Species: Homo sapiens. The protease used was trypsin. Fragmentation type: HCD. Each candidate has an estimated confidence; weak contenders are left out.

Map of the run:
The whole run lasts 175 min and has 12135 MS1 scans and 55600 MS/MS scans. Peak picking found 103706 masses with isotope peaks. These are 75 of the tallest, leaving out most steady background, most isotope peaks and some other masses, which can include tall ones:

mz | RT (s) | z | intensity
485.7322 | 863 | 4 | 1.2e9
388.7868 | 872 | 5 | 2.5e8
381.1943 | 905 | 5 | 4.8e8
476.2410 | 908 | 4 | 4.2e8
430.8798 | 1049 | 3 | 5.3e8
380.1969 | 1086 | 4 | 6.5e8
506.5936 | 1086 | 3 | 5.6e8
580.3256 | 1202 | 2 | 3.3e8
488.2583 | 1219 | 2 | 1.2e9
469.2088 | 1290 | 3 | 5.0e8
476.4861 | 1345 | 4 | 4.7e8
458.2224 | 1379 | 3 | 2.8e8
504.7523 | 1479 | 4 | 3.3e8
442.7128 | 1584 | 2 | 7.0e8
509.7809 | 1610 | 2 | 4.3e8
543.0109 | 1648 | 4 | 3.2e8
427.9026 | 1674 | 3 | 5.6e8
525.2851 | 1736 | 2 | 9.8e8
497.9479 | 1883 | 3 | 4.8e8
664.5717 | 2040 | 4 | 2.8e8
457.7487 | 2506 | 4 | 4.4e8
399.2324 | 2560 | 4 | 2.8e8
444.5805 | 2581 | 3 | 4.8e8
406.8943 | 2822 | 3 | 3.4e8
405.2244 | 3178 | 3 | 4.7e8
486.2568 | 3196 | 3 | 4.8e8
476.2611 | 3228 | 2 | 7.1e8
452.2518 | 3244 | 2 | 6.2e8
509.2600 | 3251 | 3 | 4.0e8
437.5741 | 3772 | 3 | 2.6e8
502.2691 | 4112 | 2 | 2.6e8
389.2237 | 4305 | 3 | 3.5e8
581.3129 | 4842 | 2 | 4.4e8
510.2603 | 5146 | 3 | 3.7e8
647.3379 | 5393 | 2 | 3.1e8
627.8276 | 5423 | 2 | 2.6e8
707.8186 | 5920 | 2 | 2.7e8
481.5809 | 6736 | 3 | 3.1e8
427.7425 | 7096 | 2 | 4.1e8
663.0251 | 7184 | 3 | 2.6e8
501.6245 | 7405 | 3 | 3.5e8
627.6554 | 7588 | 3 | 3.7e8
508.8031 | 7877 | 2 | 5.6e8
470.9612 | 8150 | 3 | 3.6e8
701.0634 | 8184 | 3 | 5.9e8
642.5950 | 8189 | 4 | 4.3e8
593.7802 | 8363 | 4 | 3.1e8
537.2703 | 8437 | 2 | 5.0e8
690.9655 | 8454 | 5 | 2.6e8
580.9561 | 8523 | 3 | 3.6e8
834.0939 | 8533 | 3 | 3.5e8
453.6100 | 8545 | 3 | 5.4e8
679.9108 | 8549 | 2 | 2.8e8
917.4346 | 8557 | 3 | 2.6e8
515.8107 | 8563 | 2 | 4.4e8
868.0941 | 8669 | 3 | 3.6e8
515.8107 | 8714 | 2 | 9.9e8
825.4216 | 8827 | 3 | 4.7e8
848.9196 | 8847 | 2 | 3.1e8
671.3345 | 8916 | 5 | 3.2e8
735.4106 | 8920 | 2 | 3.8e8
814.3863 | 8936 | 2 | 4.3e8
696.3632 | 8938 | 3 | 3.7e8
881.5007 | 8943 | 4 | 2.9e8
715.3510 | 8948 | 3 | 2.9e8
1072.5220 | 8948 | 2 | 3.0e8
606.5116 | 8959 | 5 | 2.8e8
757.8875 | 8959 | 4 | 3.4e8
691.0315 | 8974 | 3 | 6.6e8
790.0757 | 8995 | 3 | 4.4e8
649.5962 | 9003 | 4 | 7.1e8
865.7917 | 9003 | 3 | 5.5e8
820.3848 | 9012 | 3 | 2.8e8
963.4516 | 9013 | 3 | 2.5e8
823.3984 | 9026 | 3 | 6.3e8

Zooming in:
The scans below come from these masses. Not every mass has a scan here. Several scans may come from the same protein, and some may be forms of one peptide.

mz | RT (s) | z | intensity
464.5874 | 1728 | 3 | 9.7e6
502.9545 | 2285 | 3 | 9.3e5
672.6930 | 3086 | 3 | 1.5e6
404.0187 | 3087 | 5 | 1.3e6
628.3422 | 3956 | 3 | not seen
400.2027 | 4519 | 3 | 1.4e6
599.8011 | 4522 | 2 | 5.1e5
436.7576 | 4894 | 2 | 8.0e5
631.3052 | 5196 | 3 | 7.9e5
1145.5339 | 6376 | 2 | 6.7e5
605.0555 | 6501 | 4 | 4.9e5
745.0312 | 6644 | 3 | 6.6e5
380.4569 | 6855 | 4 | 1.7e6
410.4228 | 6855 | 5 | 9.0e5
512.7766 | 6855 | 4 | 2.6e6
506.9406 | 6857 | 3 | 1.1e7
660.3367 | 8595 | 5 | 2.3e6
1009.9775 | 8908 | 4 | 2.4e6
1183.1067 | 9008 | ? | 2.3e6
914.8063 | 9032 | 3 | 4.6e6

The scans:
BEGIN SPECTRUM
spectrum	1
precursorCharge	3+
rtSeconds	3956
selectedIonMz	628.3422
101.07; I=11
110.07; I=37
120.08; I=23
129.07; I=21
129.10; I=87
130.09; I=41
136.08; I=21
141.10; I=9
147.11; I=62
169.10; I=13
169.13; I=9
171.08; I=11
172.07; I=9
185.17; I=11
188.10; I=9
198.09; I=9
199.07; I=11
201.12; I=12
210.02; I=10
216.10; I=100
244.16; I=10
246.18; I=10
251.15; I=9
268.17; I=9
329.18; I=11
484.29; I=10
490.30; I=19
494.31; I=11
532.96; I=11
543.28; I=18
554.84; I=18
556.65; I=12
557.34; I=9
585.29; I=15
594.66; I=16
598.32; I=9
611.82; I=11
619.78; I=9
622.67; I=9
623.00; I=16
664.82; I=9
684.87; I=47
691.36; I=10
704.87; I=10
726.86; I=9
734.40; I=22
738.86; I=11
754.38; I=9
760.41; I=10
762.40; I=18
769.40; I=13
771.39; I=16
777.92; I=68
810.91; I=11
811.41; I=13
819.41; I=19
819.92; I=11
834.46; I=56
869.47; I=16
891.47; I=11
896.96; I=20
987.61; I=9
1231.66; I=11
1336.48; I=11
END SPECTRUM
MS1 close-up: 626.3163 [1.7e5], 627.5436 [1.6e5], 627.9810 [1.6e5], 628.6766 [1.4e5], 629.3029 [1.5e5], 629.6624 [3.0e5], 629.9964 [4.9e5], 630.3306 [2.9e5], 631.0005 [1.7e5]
First choice: TNLSVHEDKNRVPFVK
Confidence in the match: 99%
From: Kinesin heavy chain isoform 5A (KIF5A, Q12840)
Marked peaks:
ion	m/z
Imm-H	110.07
Imm-F	120.08
y1-H2O+	129.10
y1-NH3+	130.09
y1+	147.11
a2+	188.10
b2-H2O+	198.09
b2-NH3+	199.07
LS internal	201.12
b2+	216.10
y2+	246.18
b3+	329.18
y4+	490.30
y8++	494.31
y14+++	556.65
prec-NH3+++	622.67
prec-NH3+++ 13C	623.00
y11++	684.87
y12++	734.40
y13-NH3++	769.40
y13++	777.92
b14-NH3++	810.91
b14-NH3++ 13C	811.41
b14++	819.41
y14++	834.46
y8+	987.61

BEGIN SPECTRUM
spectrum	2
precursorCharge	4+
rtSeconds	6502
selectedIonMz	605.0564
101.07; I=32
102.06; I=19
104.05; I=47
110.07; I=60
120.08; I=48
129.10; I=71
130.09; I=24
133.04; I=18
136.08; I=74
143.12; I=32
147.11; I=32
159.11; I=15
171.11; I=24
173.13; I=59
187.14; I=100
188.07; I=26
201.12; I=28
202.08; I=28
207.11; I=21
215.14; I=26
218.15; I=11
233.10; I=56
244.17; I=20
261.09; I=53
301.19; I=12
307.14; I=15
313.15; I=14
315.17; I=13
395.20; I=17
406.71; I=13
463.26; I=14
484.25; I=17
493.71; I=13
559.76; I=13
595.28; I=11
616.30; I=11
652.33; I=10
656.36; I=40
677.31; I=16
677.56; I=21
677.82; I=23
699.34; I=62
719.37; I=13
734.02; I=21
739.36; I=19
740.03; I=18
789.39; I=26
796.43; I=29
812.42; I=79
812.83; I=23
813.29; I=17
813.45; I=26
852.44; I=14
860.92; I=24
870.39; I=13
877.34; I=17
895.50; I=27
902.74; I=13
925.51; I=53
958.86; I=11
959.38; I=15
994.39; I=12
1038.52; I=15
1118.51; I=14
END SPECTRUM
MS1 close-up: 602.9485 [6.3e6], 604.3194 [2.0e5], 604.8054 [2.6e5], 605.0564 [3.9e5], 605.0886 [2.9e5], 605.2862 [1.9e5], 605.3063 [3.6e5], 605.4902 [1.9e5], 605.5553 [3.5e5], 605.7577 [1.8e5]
First choice: MEVTGRELSSC(cam)QLLISQHEAK as its M+1 isotope
Confidence in the match: 90%
From: Kinesin heavy chain isoform 5A (KIF5A, Q12840)
Marked peaks:
ion	m/z
Imm-Q	101.07
Imm-E	102.06
Imm-M	104.05
Imm-H	110.07
y1-H2O+	129.10
y1-NH3+	130.09
Imm-C(cam)	133.04
y1+	147.11
y2-NH3+	201.12
y2+	218.15
a2+	233.10
b2+	261.09
y7++	406.71
y8++	463.26
y4+	484.25
y5-NH3+	595.28
y6+	699.34
y7+	812.42
y8+	925.51

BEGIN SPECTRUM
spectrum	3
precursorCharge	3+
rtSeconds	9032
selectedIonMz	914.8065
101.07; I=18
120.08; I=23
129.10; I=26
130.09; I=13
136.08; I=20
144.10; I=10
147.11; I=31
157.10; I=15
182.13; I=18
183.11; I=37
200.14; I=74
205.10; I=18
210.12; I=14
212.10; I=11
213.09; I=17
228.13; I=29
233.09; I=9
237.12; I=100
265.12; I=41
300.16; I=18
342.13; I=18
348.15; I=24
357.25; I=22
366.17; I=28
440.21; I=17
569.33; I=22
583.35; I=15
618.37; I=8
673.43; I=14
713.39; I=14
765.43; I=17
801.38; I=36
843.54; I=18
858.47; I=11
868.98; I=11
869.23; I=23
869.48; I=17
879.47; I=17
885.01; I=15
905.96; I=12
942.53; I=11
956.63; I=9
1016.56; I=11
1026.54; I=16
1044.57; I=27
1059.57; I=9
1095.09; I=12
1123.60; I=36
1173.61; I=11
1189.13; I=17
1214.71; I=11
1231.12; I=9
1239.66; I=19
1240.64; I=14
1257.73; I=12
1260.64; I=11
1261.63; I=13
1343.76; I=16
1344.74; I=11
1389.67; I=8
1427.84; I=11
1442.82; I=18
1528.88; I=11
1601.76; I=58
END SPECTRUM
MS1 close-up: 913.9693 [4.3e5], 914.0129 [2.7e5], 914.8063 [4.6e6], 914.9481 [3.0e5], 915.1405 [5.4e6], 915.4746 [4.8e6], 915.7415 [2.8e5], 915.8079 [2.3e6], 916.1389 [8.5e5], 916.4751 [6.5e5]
First choice: TYTMGTGFDVNIVEEELGIISRAVK
Confidence in the match: 99%
From: Kinesin-like protein KIF21A (KIF21A, Q7Z4S6)
Marked peaks:
ion	m/z
Imm-F	120.08
y1-H2O+	129.10
y1-NH3+	130.09
Imm-Y	136.08
y1+	147.11
TM-CO internal	205.10
TM internal	233.09
a2+	237.12
b2+	265.12
ELG internal	300.16
b3-H2O+	348.15
b3+	366.17
y6+	673.43
y13-NH3++	713.39
y8+	843.54
y16++	885.01
y17++	942.53
y9+	956.63
y19++	1044.57
y20++	1095.09
y21++	1123.60
y22++	1189.13
y11+	1214.71
y23-NH3++	1231.12
y23++	1239.66
y12+	1343.76
y13+	1442.82
Probably co-isolated: QVPNESFFNFFNPLK/2 at m/z 914.46, with b2+ 228.13, y3+ 357.25, y5+ 618.37, y6+ 765.43, y7+ 879.47, y8+ 1026.54, y9+ 1173.61, y10+ 1260.64

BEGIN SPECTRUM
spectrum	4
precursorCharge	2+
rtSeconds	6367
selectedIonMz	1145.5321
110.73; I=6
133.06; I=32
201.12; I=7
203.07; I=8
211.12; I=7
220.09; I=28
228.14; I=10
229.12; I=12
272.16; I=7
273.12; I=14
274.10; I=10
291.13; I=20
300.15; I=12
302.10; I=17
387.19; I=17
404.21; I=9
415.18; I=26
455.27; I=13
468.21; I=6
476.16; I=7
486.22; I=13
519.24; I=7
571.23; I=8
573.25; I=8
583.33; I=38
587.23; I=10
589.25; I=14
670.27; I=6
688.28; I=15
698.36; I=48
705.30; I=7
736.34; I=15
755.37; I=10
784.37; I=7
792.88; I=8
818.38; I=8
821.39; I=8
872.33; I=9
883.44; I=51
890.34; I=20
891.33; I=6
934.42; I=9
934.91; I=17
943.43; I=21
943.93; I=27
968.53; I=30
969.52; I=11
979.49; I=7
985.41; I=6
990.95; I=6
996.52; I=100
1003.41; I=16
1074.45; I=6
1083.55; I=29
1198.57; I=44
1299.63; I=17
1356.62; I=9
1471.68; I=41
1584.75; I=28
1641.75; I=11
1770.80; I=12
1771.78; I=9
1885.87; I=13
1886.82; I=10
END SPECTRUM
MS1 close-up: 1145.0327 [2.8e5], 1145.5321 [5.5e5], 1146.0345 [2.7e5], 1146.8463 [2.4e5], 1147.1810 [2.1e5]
First choice: ARNLQDGQISDTGDLGEDIASN as its M+1 isotope
Confidence in the match: 99%
From: Kinesin-like protein KIF21A (KIF21A, Q7Z4S6)
Marked peaks:
ion	m/z
y1+	133.06
IS internal	201.12
y2-NH3+	203.07
b2-NH3+	211.12
y2+	220.09
b2+	228.14
DL internal	229.12
IAS internal	272.16
y3-H2O+	273.12
y3-NH3+	274.10
y3+	291.13
LGE internal	300.15
GED internal	302.10
y4-NH3+	387.19
y4+	404.21
DLGE internal	415.18
b4+	455.27
y5+	519.24
b5+	583.33
y7-NH3+	688.28
b6+	698.36
y7+	705.30
b14++	736.34
b7+	755.37
b15-NH3++	784.37
b15++	792.88
y8+	818.38
b16++	821.39
b8+	883.44
b18-H2O++	934.42
b18-NH3++	934.91
b18++	943.43
b18++ 13C	943.93
a9+	968.53
b9-NH3+	979.49
b19-H2O++	990.95
b9+	996.52
y11-NH3+	1074.45
b10+	1083.55
b11+	1198.57
b12+	1299.63
b14+	1471.68
b15+	1584.75
b17+	1770.80
b18+	1885.87

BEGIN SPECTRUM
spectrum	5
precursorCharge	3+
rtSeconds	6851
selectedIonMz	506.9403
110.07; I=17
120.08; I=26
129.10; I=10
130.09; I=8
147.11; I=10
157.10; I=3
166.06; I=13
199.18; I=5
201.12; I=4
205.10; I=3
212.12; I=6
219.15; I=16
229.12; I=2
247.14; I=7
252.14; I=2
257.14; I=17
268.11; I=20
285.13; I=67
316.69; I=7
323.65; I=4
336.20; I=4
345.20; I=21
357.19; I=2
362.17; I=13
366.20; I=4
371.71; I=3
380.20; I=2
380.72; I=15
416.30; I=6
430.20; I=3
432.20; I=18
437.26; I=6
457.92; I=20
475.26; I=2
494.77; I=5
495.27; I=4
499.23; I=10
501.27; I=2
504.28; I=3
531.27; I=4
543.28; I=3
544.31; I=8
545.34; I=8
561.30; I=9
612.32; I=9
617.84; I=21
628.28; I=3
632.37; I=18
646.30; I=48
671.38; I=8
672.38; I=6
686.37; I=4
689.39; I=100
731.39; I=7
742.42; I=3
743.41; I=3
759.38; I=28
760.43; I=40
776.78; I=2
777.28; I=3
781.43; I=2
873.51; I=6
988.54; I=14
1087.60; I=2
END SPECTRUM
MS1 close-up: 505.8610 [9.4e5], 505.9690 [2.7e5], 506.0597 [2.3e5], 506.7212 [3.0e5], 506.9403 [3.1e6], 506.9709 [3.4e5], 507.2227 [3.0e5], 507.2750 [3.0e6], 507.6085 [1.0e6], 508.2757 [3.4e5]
First choice: FHFVDLAGSERLK
Confidence in the match: 99%
From: Kinesin-like protein KIF21A (KIF21A, Q7Z4S6) (or a close relative)
Marked peaks:
ion	m/z
Imm-H	110.07
Imm-F	120.08
y1-H2O+	129.10
y1-NH3+	130.09
y1+	147.11
DL-CO internal	201.12
FV-CO internal	219.15
DL internal	229.12
FV internal	247.14
a2+	257.14
b2+	285.13
y5++	316.69
b5++	323.65
y6-H2O++	336.20
y6++	345.20
FVD internal	362.17
y7-H2O++	371.71
b6++	380.20
y7++	380.72
y3+	416.30
b3+	432.20
y8++	437.26
y12+++	457.92
FVDL internal	475.26
y9++	494.77
HFVD internal	499.23
b4+	531.27
y10++	544.31
y4+	545.34
y11++	617.84
b5-H2O+	628.28
y5+	632.37
b5+	646.30
y6-H2O+	671.38
y12++	686.37
y6+	689.39
a6+	731.39
y7-H2O+	742.42
b6+	759.38
y7+	760.43
y8+	873.51
y9+	988.54
y10+	1087.60

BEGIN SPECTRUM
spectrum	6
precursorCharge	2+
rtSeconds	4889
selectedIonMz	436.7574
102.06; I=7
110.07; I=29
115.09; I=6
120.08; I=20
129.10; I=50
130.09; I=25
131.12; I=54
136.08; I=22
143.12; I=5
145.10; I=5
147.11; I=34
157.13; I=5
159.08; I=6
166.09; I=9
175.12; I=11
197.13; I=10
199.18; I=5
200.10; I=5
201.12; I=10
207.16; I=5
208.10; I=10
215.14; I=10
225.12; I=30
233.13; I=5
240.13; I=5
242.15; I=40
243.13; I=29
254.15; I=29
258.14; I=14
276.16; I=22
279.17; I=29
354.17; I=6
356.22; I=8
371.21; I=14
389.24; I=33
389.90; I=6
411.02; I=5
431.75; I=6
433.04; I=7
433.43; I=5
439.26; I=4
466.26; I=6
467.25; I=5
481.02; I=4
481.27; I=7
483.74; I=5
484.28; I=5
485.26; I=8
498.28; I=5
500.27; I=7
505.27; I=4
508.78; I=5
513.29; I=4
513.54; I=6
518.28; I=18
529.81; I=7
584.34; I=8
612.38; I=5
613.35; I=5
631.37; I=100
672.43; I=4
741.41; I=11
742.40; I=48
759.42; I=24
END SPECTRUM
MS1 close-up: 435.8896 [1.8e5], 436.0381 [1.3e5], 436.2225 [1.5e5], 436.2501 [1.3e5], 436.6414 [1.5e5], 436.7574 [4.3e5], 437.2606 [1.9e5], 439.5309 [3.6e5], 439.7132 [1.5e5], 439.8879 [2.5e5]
First choice: LQLELEK
Confidence in the match: 99%
From: Kinesin heavy chain isoform 5A (KIF5A, Q12840)
Marked peaks:
ion	m/z
Imm-E	102.06
y1-H2O+	129.10
y1-NH3+	130.09
y1+	147.11
LE-CO internal	215.14
b2-NH3+	225.12
b2+	242.15
LE internal	243.13
y2-H2O+	258.14
y2+	276.16
LEL internal	356.22
y6-H2O++	371.21
y3+	389.24
b4-H2O+	466.26
b4-NH3+	467.25
b4+	484.28
LELE internal	485.26
y4-H2O+	500.27
y4+	518.28
y5+	631.37
y6-H2O+	741.41
y6-NH3+	742.40
y6+	759.42

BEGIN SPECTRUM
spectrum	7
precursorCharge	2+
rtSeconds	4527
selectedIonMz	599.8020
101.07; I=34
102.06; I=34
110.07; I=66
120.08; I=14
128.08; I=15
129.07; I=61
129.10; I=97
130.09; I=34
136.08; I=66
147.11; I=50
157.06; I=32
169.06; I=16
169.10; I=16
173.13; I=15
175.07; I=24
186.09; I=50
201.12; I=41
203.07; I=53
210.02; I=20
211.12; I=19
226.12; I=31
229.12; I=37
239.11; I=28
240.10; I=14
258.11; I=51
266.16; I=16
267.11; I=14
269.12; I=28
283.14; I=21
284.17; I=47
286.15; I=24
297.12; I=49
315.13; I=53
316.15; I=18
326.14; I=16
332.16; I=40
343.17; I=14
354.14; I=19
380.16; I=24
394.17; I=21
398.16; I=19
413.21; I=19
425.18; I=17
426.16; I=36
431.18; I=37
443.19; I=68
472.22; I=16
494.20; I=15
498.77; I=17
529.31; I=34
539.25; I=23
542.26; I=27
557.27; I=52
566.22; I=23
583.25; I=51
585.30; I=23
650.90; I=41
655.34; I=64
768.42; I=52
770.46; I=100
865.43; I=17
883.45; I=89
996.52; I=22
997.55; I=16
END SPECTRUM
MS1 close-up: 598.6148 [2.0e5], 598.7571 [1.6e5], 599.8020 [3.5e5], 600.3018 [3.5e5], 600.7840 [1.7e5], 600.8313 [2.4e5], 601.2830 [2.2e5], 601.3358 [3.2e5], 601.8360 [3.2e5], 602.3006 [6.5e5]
First choice: SDIDLLEEHK
Confidence in the match: 99%
From: Disheveled-associated activator of morphogenesis 1 (DAAM1, Q9Y4D1) (or a close relative)
Marked peaks:
ion	m/z
Imm-E	102.06
Imm-H	110.07
y1-H2O+	129.10
y1-NH3+	130.09
y1+	147.11
a2+	175.07
b2+	203.07
y2-H2O+	266.16
y2+	284.17
b3+	316.15
y3+	413.21
b4+	431.18
y8++	498.77
y4+	542.26
y5+	655.34
y6+	768.42
y7-H2O+	865.43
y7+	883.45

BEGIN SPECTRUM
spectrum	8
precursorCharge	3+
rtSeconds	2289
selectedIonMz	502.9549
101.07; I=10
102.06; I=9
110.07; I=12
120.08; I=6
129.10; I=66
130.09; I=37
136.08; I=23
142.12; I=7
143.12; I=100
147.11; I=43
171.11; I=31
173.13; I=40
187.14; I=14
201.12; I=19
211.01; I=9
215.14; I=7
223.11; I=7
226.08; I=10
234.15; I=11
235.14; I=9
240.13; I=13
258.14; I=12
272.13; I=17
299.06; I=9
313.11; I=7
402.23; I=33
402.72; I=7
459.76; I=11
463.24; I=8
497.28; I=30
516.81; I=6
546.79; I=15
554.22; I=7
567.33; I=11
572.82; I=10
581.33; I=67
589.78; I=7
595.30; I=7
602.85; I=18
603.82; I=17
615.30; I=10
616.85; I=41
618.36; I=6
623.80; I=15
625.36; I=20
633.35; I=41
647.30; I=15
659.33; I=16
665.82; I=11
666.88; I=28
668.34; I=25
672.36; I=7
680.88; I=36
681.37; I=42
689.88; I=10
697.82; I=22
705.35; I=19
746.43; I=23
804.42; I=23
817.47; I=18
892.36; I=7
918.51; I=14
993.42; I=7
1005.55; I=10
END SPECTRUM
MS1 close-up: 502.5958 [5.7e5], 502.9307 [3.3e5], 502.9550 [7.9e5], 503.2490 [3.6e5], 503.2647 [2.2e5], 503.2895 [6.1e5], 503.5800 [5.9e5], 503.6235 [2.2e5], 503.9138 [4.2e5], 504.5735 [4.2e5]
First choice: RDHQLRLLEAQK
Confidence in the match: 90%
From: Kinesin-like protein KIF21A (KIF21A, Q7Z4S6)
Marked peaks:
ion	m/z
Imm-Q	101.07
Imm-E	102.06
Imm-H	110.07
y1-H2O+	129.10
y1-NH3+	130.09
y1+	147.11
y2-NH3+	258.14
b2+	272.13
prec-NH3+++	497.28
b8++	516.81
b9-NH3++	572.82
b9++	581.33
b10++	616.85
y10++	618.36
y11-H2O++	666.88
b11-NH3++	672.36
b11++	680.88
b11++ 13C	681.37
Probably co-isolated: AVENSSTAIGIRC(cam)K/3 at m/z 502.60, with b2+ 171.11, y3+ 463.24, y5+ 633.35, y6+ 746.43, y7+ 817.47, y8+ 918.51, y9+ 1005.55

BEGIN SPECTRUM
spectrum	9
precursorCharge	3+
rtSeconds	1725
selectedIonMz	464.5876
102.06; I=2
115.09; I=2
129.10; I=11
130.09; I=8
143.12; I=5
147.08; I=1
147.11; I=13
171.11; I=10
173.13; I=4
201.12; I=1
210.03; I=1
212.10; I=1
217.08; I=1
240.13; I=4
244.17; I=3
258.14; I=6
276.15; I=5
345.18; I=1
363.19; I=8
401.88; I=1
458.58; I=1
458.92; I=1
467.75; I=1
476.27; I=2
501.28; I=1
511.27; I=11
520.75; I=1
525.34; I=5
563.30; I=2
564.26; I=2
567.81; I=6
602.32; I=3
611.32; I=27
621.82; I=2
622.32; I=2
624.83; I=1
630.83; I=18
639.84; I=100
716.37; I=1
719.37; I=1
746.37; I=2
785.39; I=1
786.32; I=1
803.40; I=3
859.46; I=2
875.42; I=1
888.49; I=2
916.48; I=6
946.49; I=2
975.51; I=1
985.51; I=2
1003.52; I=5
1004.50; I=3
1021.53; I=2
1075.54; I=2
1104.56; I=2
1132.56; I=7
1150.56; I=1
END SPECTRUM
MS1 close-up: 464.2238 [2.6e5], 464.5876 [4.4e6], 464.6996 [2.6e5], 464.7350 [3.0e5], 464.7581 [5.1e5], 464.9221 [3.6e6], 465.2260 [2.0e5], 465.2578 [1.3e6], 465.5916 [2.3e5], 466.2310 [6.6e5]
First choice: IGSISRQSSLSEK
Confidence in the match: 99%
From: Kinesin-like protein KIF21A (KIF21A, Q7Z4S6)
Marked peaks:
ion	m/z
Imm-E	102.06
y1-H2O+	129.10
y1-NH3+	130.09
a2+	143.12
y1+	147.11
b2+	171.11
SI-CO internal	173.13
SI internal	201.12
SE internal	217.08
b3-H2O+	240.13
b3+	258.14
y2+	276.15
y3-H2O+	345.18
y3+	363.19
prec-H2O+++	458.58
prec-H2O+++ 13C	458.92
y8++	467.75
y4+	476.27
y9++	511.27
y5+	563.30
y10++	567.81
y11-H2O++	602.32
y11++	611.32
y12-H2O++	630.83
y12++	639.84
a9+	888.49
b9+	916.48
y9-H2O+	1003.52
y9-NH3+	1004.50
y9+	1021.53

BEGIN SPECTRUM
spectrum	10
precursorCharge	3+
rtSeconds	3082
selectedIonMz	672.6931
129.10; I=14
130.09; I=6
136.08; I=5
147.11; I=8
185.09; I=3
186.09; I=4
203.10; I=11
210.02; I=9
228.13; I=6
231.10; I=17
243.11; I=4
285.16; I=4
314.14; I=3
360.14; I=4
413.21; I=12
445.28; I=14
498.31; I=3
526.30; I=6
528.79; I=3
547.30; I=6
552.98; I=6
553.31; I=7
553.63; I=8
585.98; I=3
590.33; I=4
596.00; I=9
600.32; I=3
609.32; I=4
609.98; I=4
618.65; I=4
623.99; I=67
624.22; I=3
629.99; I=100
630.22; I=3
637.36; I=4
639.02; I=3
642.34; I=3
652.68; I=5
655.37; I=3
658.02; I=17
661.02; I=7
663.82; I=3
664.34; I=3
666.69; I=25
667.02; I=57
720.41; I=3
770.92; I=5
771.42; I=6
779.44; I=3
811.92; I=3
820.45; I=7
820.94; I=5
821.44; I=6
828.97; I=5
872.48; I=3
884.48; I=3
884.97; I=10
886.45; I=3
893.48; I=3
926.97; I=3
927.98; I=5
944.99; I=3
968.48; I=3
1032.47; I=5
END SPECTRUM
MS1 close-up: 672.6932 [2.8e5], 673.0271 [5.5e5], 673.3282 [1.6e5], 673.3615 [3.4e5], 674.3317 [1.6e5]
First choice: TEEVTALRRQVRPMSDK
Confidence in the match: 90%
From: Kinesin-like protein KIF21A (KIF21A, Q7Z4S6)
Marked peaks:
ion	m/z
y1-H2O+	129.10
y1-NH3+	130.09
y1+	147.11
a2+	203.10
b2+	231.10
b3+	360.14
b9++	528.79
y14+++	552.98
y15+++	596.00
prec-H2O+++	666.69
prec-NH3+++	667.02
b12++	720.41
y13-NH3++	770.92
y13-NH3++ 13C	771.42
y13++	779.44
y14-NH3++	820.45
y14++	828.97
y15-H2O++	884.48
y15-NH3++	884.97
y15++	893.48
b16-NH3++	926.97

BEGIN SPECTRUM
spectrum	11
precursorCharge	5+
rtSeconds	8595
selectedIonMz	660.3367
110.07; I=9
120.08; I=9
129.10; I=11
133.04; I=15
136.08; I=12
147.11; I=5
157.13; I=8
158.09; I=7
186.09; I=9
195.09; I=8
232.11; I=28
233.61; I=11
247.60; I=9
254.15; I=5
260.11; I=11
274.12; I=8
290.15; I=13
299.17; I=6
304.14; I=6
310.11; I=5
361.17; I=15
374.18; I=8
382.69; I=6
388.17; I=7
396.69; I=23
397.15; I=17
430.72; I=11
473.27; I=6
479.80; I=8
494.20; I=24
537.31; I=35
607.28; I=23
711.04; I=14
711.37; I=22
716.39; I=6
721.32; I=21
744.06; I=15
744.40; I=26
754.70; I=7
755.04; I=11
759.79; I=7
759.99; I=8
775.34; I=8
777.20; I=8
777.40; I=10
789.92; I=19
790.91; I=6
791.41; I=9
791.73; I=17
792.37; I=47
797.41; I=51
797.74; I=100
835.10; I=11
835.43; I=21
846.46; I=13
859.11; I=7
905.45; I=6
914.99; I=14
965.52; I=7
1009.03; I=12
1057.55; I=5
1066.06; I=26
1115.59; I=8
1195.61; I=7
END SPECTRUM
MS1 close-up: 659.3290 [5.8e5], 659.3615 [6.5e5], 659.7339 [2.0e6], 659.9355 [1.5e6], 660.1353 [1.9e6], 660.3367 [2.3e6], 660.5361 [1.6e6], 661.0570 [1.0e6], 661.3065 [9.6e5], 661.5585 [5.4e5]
First choice: GHDSPINAIC(cam)VNSTHIFTAADDRTVRIWK as its M+3 isotope
Confidence in the match: 99%
From: Kinesin-like protein KIF21A (KIF21A, Q7Z4S6)
Marked peaks:
ion	m/z
Imm-H	110.07
Imm-F	120.08
y1-H2O+	129.10
Imm-C(cam)	133.04
y1+	147.11
NA-CO internal	158.09
NA internal	186.09
b2+	195.09
C(cam)V-CO internal	232.11
b5++	247.60
C(cam)V internal	260.11
IC(cam) internal	274.12
INA internal	299.17
b6++	304.14
b3+	310.11
b7++	361.17
b8-NH3++	388.17
b8++	396.69
b4+	397.15
y7++	479.80
b5+	494.20
y8++	537.31
b6+	607.28
y18+++	711.04
y18+++ 13C	711.37
y12++	716.39
b7+	721.32
y19+++	744.06
y19+++ 13C	744.40
b8-NH3+	775.34
y13++	789.92
b8+	792.37
y20+++	797.41
y20+++ 13C	797.74
y21+++	835.10
y21+++ 13C	835.43
y14++	846.46
b9+	905.45
y15++	914.99
y16++	965.52
y17++	1009.03
y18-NH3++	1057.55
y18++	1066.06
y19++	1115.59
y20++	1195.61

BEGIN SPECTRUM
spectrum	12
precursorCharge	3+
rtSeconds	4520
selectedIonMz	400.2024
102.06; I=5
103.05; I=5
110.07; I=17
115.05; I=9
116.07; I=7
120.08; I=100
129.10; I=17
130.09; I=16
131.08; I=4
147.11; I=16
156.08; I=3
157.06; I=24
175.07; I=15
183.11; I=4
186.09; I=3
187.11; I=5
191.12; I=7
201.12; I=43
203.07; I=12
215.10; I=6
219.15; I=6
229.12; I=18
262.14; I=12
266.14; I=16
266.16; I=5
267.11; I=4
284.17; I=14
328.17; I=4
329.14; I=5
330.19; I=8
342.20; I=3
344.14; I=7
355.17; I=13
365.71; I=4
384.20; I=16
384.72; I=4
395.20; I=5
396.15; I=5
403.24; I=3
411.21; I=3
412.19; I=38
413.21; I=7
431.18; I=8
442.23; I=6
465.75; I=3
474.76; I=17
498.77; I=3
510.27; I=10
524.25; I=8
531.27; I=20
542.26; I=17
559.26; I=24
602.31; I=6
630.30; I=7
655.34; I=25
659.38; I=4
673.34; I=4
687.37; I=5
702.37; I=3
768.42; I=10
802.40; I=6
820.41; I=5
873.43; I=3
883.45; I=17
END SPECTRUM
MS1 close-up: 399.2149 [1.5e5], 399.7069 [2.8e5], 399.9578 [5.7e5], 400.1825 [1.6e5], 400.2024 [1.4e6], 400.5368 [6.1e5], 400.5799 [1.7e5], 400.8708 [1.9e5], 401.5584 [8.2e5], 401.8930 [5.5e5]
Same neutral mass as scan 7, at another charge and at about the same time. The peaks in common include that scan's b4+, y1+, y2+, y4+, y5+, y6+, y7+ and y8++.
First choice: SDIDLLEEHK
Confidence in the match: 99%
From: Disheveled-associated activator of morphogenesis 1 (DAAM1, Q9Y4D1) (or a close relative)
Marked peaks:
ion	m/z
Imm-E	102.06
Imm-H	110.07
y1-H2O+	129.10
y1-NH3+	130.09
y1+	147.11
a2+	175.07
b2+	203.07
y2-H2O+	266.16
y2+	284.17
y5++	328.17
IDL internal	342.20
DID internal	344.14
y6++	384.72
y3-H2O+	395.20
EEH internal	396.15
b4+	431.18
y7++	442.23
y8++	498.77
y4-H2O+	524.25
y4+	542.26
y5+	655.34
y6+	768.42
y7+	883.45

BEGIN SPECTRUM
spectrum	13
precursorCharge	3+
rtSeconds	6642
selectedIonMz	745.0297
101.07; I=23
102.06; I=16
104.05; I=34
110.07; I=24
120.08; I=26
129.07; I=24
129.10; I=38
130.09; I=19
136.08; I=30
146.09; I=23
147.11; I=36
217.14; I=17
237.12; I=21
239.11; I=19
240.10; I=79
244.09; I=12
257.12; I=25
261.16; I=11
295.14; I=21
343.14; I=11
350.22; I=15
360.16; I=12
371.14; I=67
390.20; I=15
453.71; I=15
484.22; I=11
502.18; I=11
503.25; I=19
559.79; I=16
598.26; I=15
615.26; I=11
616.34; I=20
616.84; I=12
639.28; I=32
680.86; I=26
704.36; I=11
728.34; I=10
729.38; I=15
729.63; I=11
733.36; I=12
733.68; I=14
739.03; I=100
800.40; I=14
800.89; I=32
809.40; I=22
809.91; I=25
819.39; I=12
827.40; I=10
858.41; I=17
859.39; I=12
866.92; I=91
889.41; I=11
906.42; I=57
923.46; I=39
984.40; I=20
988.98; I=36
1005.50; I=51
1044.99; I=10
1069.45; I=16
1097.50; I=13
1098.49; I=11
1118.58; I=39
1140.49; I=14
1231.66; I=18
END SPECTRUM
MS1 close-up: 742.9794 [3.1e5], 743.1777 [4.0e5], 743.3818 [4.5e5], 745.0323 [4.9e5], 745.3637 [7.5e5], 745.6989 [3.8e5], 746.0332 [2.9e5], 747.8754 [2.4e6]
First choice: QQMLDQEELLVSTRGDNEK
Confidence in the match: 99%
From: Kinesin heavy chain isoform 5A (KIF5A, Q12840)
Marked peaks:
ion	m/z
a1+	101.07
Imm-E	102.06
Imm-M	104.05
y1-H2O+	129.10
y1-NH3+	130.09
y1+	147.11
b2-H2O+	239.11
b2-NH3+	240.10
DQ internal	244.09
b2+	257.12
MLD internal	360.16
b3-NH3+	371.14
y3+	390.20
y8++	453.71
b4-NH3+	484.22
DQEE internal	502.18
y9++	503.25
y10++	559.79
b5-H2O+	598.26
y12++	680.86
prec-H2O+++	739.03
y14-H2O++	800.40
y14-NH3++	800.89
y14++	809.40
y14++ 13C	809.91
y7+	819.39
y15-NH3++	858.41
y15++	866.92
y8-NH3+	889.41
y8+	906.42
y16++	923.46
b8-H2O+	984.40
y17++	988.98
y9+	1005.50
y10+	1118.58
y11+	1231.66

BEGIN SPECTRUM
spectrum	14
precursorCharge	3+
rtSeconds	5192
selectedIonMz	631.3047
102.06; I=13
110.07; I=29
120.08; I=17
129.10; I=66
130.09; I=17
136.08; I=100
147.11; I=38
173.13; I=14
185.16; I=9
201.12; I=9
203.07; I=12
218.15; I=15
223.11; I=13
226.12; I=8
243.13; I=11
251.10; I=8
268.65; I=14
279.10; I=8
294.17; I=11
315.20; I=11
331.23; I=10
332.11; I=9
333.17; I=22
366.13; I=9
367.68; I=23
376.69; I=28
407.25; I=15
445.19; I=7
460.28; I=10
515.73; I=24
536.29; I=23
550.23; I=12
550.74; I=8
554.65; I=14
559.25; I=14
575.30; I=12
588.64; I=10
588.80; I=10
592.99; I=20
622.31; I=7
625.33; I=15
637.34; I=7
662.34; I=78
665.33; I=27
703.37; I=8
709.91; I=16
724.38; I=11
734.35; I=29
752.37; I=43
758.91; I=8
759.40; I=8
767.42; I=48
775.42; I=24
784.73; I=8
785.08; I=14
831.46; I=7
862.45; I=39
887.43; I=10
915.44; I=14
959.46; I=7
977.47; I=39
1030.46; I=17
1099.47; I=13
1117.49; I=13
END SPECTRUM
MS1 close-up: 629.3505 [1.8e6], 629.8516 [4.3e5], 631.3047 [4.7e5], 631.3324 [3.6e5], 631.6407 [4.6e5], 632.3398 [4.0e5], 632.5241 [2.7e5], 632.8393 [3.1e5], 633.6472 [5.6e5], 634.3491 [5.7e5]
First choice: RHLEESYDSLSDELAK
Confidence in the match: 99%
From: Kinesin heavy chain isoform 5A (KIF5A, Q12840)
Marked peaks:
ion	m/z
Imm-E	102.06
Imm-H	110.07
y1-H2O+	129.10
y1-NH3+	130.09
Imm-Y	136.08
y1+	147.11
y2-NH3+	201.12
DS internal	203.07
y2+	218.15
SY-CO internal	223.11
LE internal	243.13
SY internal	251.10
b4++	268.65
YD internal	279.10
b2+	294.17
y3+	331.23
SDE internal	332.11
b5++	333.17
SYD internal	366.13
b6-H2O++	367.68
b6++	376.69
b3+	407.25
LSDE internal	445.19
y4+	460.28
b8++	515.73
b4+	536.29
b9++	559.25
y5+	575.30
a5+	637.34
y6+	662.34
b5+	665.33
b6-H2O+	734.35
b6+	752.37
y7+	775.42
y8+	862.45
b7+	915.44
y9-H2O+	959.46
y9+	977.47
b8+	1030.46
b9-H2O+	1099.47
b9+	1117.49

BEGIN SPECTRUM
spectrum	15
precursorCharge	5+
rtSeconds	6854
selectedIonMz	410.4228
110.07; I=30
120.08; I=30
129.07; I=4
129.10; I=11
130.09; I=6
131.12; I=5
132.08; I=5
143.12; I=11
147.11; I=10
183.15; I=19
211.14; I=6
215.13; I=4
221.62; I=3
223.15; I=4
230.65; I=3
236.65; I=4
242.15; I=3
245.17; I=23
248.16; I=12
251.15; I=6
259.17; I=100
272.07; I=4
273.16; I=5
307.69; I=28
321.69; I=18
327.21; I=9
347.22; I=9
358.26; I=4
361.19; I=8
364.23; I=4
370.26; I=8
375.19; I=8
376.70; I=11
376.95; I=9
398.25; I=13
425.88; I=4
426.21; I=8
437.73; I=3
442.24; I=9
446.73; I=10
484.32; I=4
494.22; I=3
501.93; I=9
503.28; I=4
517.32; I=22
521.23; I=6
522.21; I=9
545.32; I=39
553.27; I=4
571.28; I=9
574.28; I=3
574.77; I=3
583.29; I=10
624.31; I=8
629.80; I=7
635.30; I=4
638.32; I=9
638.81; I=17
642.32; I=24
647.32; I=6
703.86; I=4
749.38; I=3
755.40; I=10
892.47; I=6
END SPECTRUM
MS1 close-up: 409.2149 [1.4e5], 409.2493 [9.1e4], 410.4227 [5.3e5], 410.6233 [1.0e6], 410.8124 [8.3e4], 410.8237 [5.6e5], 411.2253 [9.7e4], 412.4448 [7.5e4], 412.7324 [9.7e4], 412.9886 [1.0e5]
First choice: GIRAFPLQC(cam)IHIAEGHTK
Confidence in the match: 99%
From: Kinesin-like protein KIF21A (KIF21A, Q7Z4S6)
Marked peaks:
ion	m/z
Imm-H	110.07
Imm-F	120.08
y1-H2O+	129.10
y1-NH3+	130.09
a2+	143.12
y1+	147.11
PL-CO internal	183.15
PL internal	211.14
y4++	221.62
IH-CO internal	223.15
LQ internal	242.15
y2+	248.16
IH internal	251.15
b5++	273.16
b6++	321.69
b3+	327.21
IHI internal	364.23
a4+	370.26
b4+	398.25
y8-H2O++	437.73
y4+	442.24
y8++	446.73
y13+++	501.93
y9++	503.28
a5+	517.32
b5+	545.32
y5-H2O+	553.27
y5+	571.28
y10-H2O++	574.28
y10++	583.29
y6-H2O+	624.31
y11-H2O++	638.32
y11-NH3++	638.81
y6+	642.32
y11++	647.32
y12++	703.86
PLQC(cam)IH internal	749.38
y7+	755.40
y8+	892.47

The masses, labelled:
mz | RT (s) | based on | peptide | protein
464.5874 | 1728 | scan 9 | IGSISRQSSLSEK | KIF21A
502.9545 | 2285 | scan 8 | RDHQLRLLEAQK | KIF21A
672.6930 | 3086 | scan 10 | TEEVTALRRQVRPMSDK | KIF21A
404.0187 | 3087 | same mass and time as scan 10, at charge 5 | TEEVTALRRQVRPMSDK | KIF21A
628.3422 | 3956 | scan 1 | TNLSVHEDKNRVPFVK | KIF5A
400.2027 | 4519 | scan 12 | SDIDLLEEHK | DAAM1 (or a close relative)
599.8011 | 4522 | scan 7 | SDIDLLEEHK | DAAM1 (or a close relative)
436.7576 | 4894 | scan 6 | LQLELEK | KIF5A
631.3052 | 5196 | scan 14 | RHLEESYDSLSDELAK | KIF5A
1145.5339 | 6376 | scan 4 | ARNLQDGQISDTGDLGEDIASN as its M+1 isotope | KIF21A
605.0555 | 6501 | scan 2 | MEVTGRELSSC(cam)QLLISQHEAK as its M+1 isotope | KIF5A
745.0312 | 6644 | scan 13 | QQMLDQEELLVSTRGDNEK | KIF5A
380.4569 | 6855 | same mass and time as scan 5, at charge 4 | FHFVDLAGSERLK | KIF21A (or a close relative)
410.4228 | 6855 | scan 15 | GIRAFPLQC(cam)IHIAEGHTK | KIF21A
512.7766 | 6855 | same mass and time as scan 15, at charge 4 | GIRAFPLQC(cam)IHIAEGHTK | KIF21A
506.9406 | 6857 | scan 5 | FHFVDLAGSERLK | KIF21A (or a close relative)
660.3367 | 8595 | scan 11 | GHDSPINAIC(cam)VNSTHIFTAADDRTVRIWK as its M+3 isotope | KIF21A
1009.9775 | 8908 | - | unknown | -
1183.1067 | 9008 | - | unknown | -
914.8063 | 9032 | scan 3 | TYTMGTGFDVNIVEEELGIISRAVK | KIF21A

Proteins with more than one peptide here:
- Scans 1, 2, 6, 13 and 14: 5 peptides of Kinesin heavy chain isoform 5A (KIF5A, Q12840). These scans cover residues 152-167, 447-465, 619-639, 655-670 and 738-744 of its 1032 residues.
- Scans 3, 4, 5, 8, 9, 10, 11 and 15: 8 peptides of Kinesin-like protein KIF21A (KIF21A, Q7Z4S6). These scans cover residues 95-119, 270-282, 805-816, 827-843, 1221-1233, 1331-1348 and 1624-1674 of its 1674 residues. 1 of the peptides could also come from a close relative.